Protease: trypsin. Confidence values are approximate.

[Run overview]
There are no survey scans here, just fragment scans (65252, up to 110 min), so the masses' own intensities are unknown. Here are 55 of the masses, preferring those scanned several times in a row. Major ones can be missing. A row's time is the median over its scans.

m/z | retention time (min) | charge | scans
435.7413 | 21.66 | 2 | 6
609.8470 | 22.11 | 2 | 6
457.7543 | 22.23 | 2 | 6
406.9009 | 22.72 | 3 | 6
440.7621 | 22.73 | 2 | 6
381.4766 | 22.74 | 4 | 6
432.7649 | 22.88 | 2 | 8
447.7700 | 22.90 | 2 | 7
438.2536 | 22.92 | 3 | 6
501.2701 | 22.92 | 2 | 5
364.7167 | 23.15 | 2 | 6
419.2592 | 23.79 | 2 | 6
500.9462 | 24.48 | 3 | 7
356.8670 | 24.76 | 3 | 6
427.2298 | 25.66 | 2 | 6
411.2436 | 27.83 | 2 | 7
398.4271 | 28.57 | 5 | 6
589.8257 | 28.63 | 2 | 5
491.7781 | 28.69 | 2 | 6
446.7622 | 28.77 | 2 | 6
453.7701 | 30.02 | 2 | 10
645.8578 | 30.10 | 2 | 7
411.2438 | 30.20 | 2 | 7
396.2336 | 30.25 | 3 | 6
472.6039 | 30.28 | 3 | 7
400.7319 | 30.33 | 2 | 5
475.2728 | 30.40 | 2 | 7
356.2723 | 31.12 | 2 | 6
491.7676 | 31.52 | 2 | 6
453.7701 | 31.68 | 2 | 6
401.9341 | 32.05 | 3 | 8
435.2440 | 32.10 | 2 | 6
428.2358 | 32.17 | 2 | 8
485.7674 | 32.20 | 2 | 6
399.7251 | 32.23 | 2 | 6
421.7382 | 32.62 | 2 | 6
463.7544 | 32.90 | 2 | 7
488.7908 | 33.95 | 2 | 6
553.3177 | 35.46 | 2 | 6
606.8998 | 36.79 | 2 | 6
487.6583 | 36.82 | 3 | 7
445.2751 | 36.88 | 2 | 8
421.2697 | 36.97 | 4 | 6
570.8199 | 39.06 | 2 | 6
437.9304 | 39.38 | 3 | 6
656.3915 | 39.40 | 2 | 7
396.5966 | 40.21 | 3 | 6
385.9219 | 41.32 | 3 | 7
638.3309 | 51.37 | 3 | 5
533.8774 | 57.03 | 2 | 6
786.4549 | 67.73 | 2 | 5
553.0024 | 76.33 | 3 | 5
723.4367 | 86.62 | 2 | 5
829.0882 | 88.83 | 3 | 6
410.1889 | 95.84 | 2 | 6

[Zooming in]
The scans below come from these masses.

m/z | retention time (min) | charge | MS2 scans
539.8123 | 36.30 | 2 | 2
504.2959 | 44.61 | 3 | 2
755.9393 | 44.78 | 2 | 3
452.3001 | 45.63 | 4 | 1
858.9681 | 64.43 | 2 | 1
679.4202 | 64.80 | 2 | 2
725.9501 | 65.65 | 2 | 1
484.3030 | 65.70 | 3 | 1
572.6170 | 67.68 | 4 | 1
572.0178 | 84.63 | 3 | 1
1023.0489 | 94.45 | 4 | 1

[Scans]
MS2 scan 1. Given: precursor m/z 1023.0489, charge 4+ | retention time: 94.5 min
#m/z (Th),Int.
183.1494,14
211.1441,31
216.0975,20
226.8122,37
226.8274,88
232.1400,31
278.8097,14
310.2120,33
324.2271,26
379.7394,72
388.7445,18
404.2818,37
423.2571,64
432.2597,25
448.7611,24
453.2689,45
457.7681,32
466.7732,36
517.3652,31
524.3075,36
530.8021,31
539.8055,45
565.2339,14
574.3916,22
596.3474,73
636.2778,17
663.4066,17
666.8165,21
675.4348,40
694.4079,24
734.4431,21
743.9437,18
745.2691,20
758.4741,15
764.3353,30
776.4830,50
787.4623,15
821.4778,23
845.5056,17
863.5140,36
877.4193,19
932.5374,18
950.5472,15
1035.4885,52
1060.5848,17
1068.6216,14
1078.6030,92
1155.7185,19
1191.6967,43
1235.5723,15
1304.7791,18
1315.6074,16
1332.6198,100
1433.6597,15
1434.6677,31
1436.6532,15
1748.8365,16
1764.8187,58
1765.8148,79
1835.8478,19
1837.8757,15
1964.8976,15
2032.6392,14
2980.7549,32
Likeliest peptide: [TMTpro]-VLGTTSSQILTVSPLPLLEAPSFTPAEGTLQASMDGR (0.99)
Ions assigned: 1332.6198 is y13, 1078.6030 is b8, 1765.8148 is y17 isotope, 1764.8187 is y17, 1035.4885 is y10, 776.4830 is b5, 453.2689 is internal PLLE, 1191.6967 is b9, 675.4348 is b4, 404.2818 is b1, 524.3075 is internal PLLEA, 863.5140 is b6, 517.3652 is b2, 232.1400 is y2, 211.1441 is internal PL, 764.3353 is y7, 324.2271 is internal LPL, 574.3916 is b3, 666.8165 is y13++, 216.0975 is internal SQ, 877.4193 is y8, 1835.8478 is y18, 1304.7791 is b10, 932.5374 is b7-H2O, 636.2778 is y6, 845.5056 is b6-H2O, 663.4066 is internal PLPLLE, 1060.5848 is b8-H2O, 1964.8976 is y19, 758.4741 is b5-H2O, 950.5472 is b7, 1433.6597 is y14, 1235.5723 is y12, 183.1494 is internal PL-CO, 565.2339 is y5

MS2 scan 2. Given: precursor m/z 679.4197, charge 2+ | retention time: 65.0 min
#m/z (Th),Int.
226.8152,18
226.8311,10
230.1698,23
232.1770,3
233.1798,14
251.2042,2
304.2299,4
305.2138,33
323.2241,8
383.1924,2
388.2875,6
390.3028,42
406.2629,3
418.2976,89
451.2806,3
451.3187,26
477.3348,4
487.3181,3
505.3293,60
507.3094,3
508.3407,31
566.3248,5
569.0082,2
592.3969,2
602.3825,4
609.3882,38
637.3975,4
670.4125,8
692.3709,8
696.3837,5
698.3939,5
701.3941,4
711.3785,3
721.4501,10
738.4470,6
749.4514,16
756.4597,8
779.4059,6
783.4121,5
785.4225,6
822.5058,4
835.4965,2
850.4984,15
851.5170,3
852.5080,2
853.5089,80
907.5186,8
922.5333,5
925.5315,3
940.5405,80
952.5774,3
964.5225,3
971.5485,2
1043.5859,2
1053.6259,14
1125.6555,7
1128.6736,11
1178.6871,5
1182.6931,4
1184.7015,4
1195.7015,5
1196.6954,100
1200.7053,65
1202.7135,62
Likeliest peptide: [TMTpro]-ISPFTGK[TMTpro] (0.99)
Ions assigned: 418.2976 is b1, 940.5405 is y6, 853.5089 is y5, 505.3293 is b2, 390.3028 is a1, 609.3882 is y3, 305.2138 is cleaved tag, 508.3407 is y2, 451.3187 is y1, 749.4514 is b4, 850.4984 is b5, 670.4125 is p-H2O++, 756.4597 is y4, 907.5186 is b6, 738.4470 is y4-H2O, 922.5333 is y6-H2O, 477.3348 is a2, 822.5058 is a5, 602.3825 is b3, 487.3181 is b2-H2O, 835.4965 is y5-H2O

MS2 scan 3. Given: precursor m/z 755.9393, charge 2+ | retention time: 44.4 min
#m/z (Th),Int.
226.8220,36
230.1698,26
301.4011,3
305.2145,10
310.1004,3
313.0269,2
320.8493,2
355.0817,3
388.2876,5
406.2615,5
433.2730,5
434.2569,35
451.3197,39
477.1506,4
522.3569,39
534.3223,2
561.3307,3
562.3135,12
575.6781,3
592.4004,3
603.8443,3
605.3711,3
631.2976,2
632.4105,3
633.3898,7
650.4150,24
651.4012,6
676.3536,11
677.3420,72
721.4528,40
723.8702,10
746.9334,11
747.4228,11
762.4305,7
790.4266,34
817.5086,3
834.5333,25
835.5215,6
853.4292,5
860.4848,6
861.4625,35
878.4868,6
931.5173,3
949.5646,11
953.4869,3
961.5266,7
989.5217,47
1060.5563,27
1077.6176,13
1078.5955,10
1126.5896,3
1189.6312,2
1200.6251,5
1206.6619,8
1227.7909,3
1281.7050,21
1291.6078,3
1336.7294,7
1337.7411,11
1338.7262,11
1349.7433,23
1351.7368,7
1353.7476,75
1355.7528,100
Likeliest peptide: [TMTpro]-EQDIAQAK[TMTpro] (0.99)
Ions assigned: 677.3420 is b3, 989.5217 is b6, 721.4528 is y4, 451.3197 is y1, 522.3569 is y2, 861.4625 is b5, 434.2569 is b1, 790.4266 is b4, 1060.5563 is b7, 834.5333 is y5, 650.4150 is y3, 1077.6176 is y7, 562.3135 is b2, 746.9334 is p-H2O++, 747.4228 is p-NH3++, 949.5646 is y6, 305.2145 is cleaved tag, 762.4305 is a4, 961.5266 is a6, 633.3898 is y3-NH3, 406.2615 is a1, 817.5086 is y5-NH3, 534.3223 is a2

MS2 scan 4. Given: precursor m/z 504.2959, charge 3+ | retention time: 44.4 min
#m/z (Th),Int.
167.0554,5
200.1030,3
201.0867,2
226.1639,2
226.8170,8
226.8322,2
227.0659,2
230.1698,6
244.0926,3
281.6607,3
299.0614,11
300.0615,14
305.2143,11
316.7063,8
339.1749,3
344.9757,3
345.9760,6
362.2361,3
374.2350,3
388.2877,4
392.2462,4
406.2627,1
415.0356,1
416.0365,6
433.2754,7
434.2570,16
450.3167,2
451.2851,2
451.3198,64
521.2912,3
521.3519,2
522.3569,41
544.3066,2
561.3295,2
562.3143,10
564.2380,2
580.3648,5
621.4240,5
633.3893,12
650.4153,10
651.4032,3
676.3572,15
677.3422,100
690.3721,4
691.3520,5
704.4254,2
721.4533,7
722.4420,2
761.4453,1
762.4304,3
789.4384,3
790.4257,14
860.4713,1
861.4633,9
The same neutral mass as scan 3, at another charge and at about the same time. Shared peaks include scan 3's b2, b3, b4, b5, y1, y2, y3 and y4.
Likeliest peptide: [TMTpro]-EQDIAQAK[TMTpro] (0.99)
Ions assigned: 677.3422 is b3, 451.3198 is y1, 522.3569 is y2, 434.2570 is b1, 790.4257 is b4, 633.3893 is y3-NH3, 305.2143 is cleaved tag, 650.4153 is y3, 562.3143 is b2, 861.4633 is b5, 721.4533 is y4, 200.1030 is internal AQ, 244.0926 is internal QD, 762.4304 is a4, 704.4254 is y4-NH3, 544.3066 is b2-H2O, 226.1639 is y1++, 406.2627 is a1

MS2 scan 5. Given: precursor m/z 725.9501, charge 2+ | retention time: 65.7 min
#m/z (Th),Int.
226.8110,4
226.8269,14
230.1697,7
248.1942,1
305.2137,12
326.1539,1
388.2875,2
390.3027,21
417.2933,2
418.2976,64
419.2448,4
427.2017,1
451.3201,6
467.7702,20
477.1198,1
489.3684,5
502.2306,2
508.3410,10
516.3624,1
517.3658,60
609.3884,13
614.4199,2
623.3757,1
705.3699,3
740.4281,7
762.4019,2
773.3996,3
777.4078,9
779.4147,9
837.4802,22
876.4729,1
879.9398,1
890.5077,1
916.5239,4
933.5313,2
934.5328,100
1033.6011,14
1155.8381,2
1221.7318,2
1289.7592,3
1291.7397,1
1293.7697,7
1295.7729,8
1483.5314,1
Likeliest peptide: [TMTpro]-IVPPMTGK[TMTpro] (0.99)
Ions assigned: 934.5328 is y6, 418.2976 is b1, 517.3658 is b2, 837.4802 is y5, 390.3027 is a1, 467.7702 is y6++, 1033.6011 is y7, 609.3884 is y3, 305.2137 is cleaved tag, 508.3410 is y2, 740.4281 is y4, 451.3201 is y1, 489.3684 is a2, 419.2448 is y5++, 916.5239 is y6-H2O, 614.4199 is b3, 326.1539 is internal PPM, 427.2017 is internal PPMT

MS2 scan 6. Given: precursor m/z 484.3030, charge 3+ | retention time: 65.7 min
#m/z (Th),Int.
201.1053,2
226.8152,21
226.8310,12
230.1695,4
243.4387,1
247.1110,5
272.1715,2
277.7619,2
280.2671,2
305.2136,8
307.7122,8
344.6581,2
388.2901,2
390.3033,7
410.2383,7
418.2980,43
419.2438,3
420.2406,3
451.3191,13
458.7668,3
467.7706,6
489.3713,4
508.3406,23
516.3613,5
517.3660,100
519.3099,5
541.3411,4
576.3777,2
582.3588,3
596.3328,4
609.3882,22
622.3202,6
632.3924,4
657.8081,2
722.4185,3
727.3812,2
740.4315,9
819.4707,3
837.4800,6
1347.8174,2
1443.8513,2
Same neutral mass as scan 5, in a different charge state and at about the same time. Shared peaks include that scan's b2, y1, y2, y3, y4, y5, y5++ and y6++.
Likeliest peptide: [TMTpro]-IVPPMTGK[TMTpro] (0.99)
Ions assigned: 517.3660 is b2, 418.2980 is b1, 508.3406 is y2, 609.3882 is y3, 451.3191 is y1, 740.4315 is y4, 305.2136 is cleaved tag, 410.2383 is y5-H2O++, 390.3033 is a1, 837.4800 is y5, 467.7706 is y6++, 489.3713 is a2, 458.7668 is y6-H2O++, 819.4707 is y5-H2O, 419.2438 is y5++, 722.4185 is y4-H2O

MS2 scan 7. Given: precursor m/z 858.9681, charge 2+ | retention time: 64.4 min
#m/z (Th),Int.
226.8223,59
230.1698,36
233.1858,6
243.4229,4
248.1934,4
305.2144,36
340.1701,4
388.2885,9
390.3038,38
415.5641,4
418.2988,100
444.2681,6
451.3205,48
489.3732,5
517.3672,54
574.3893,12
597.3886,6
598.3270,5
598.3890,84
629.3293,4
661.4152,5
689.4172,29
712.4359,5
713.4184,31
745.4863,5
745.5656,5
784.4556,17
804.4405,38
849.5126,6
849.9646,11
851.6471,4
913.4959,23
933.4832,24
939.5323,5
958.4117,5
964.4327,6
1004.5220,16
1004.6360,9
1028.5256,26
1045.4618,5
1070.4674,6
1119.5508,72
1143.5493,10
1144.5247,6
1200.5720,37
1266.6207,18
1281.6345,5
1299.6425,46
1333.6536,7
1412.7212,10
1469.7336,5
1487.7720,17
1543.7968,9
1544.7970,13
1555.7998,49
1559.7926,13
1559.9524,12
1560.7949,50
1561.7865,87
Likeliest peptide: [TMTpro]-IVGDDEADFK[TMTpro] (0.99)
Ions assigned: 418.2988 is b1, 598.3890 is y2, 1119.5508 is b8, 517.3672 is b2, 451.3205 is y1, 1299.6425 is y9, 390.3038 is a1, 804.4405 is b5, 1200.5720 is y8, 305.2144 is cleaved tag, 713.4184 is y3, 689.4172 is b4, 1028.5256 is y6, 933.4832 is b6, 913.4959 is y5, 1266.6207 is b9, 784.4556 is y4, 1004.5220 is b7, 574.3893 is b3, 849.9646 is p-H2O++, 1143.5493 is y7, 489.3732 is a2, 1281.6345 is y9-H2O

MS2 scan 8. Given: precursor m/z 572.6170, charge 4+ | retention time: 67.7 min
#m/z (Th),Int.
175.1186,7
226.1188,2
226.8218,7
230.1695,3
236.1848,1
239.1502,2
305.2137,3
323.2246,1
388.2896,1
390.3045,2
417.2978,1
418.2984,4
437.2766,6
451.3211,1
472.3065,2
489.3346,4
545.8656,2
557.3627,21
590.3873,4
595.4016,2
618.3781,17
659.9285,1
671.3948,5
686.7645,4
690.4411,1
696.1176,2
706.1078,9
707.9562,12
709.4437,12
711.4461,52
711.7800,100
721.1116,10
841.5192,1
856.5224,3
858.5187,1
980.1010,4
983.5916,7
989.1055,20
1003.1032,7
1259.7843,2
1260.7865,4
Likeliest peptide: [TMTpro]-IAEVRPQVSGIILK[TMTpro]R (0.99)
Ions assigned: 557.3627 is y12+++, 618.3781 is b3, 707.9562 is y10++, 175.1186 is y1, 437.2766 is b5++, 671.3948 is b10++, 489.3346 is b2, 590.3873 is a3, 418.2984 is b1, 856.5224 is b5-NH3, 305.2137 is cleaved tag, 595.4016 is y8++, 545.8656 is y7++, 390.3045 is a1, 472.3065 is y10+++, 417.2978 is y4++

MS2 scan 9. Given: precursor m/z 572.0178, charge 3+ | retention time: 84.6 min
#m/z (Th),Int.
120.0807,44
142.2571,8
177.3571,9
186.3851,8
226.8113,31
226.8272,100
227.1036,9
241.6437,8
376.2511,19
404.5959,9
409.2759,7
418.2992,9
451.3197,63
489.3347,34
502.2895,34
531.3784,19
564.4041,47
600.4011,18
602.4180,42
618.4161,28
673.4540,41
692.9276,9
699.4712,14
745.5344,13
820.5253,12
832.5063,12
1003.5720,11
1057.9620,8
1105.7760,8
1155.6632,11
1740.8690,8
Likeliest peptide: [TMTpro]-LLSVDNGFLK[TMTpro] (0.99)
Ions assigned: 451.3197 is y1, 564.4041 is y2, 120.0807 is immonium F, 618.4161 is b3, 531.3784 is b2, 600.4011 is b3-H2O, 699.4712 is b4-H2O, 832.5063 is b5, 1003.5720 is b7, 418.2992 is b1

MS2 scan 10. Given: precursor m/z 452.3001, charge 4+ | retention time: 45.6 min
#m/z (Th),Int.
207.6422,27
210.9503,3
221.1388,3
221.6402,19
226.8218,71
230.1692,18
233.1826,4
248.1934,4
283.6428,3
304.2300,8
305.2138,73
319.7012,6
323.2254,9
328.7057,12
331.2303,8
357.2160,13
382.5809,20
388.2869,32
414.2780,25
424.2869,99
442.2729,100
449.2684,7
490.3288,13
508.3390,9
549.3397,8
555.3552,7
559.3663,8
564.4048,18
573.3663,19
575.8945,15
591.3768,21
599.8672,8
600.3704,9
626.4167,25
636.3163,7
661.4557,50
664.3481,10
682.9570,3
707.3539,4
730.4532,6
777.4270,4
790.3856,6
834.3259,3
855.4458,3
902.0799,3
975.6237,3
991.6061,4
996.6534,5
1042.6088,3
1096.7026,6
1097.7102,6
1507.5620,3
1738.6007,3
Likeliest peptide: [TMTpro]-HITGK[TMTpro]PIK[TMTpro] (0.99)
Ions assigned: 442.2729 is b1, 305.2138 is cleaved tag, 661.4557 is y3, 626.4167 is y6++, 414.2780 is a1, 591.3768 is internal TGK[TMTpro], 382.5809 is b5+++, 573.3663 is b5++, 221.6402 is b1++, 564.4048 is y2, 575.8945 is y5++, 357.2160 is b4++, 328.7057 is b3++, 331.2303 is y3++, 555.3552 is b2, 319.7012 is b3-H2O++, 682.9570 is y7++

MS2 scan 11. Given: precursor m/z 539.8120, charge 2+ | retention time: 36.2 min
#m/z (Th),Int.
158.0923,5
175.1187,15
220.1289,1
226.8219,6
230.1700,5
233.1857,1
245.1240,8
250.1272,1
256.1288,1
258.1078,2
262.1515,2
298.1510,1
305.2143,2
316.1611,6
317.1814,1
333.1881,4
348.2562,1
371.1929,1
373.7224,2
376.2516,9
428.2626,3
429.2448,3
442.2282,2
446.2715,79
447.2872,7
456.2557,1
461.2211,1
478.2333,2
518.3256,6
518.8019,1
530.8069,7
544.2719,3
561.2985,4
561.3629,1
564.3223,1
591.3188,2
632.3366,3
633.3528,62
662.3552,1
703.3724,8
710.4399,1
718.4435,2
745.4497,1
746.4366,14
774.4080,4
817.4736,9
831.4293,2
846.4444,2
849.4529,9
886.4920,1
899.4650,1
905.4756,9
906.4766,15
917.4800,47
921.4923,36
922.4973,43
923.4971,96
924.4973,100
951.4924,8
Likeliest peptide: [TMTpro]-AAADIASR (0.99)
Ions assigned: 446.2715 is y4, 633.3528 is b4, 175.1187 is y1, 746.4366 is b5, 376.2516 is b1, 817.4736 is b6, 245.1240 is y2-NH3, 703.3724 is y7, 447.2872 is b2, 530.8069 is p-H2O++, 316.1611 is y3-NH3, 518.3256 is b3, 158.0923 is y1-NH3, 333.1881 is y3, 561.2985 is y5, 632.3366 is y6, 429.2448 is y4-NH3, 544.2719 is y5-NH3, 428.2626 is y4-H2O, 262.1515 is y2, 305.2143 is cleaved tag, 718.4435 is a5, 258.1078 is internal AAD, 348.2562 is a1, 371.1929 is internal AADI, 886.4920 is b7-H2O

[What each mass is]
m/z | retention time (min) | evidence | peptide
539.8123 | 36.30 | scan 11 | [TMTpro]-AAADIASR
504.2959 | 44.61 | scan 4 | [TMTpro]-EQDIAQAK[TMTpro]
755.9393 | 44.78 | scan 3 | [TMTpro]-EQDIAQAK[TMTpro]
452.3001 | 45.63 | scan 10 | [TMTpro]-HITGK[TMTpro]PIK[TMTpro]
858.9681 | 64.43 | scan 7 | [TMTpro]-IVGDDEADFK[TMTpro]
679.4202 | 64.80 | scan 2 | [TMTpro]-ISPFTGK[TMTpro]
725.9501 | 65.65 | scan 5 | [TMTpro]-IVPPMTGK[TMTpro]
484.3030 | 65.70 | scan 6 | [TMTpro]-IVPPMTGK[TMTpro]
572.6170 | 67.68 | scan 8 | [TMTpro]-IAEVRPQVSGIILK[TMTpro]R
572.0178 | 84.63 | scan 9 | [TMTpro]-LLSVDNGFLK[TMTpro]
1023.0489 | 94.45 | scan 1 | [TMTpro]-VLGTTSSQILTVSPLPLLEAPSFTPAEGTLQASMDGR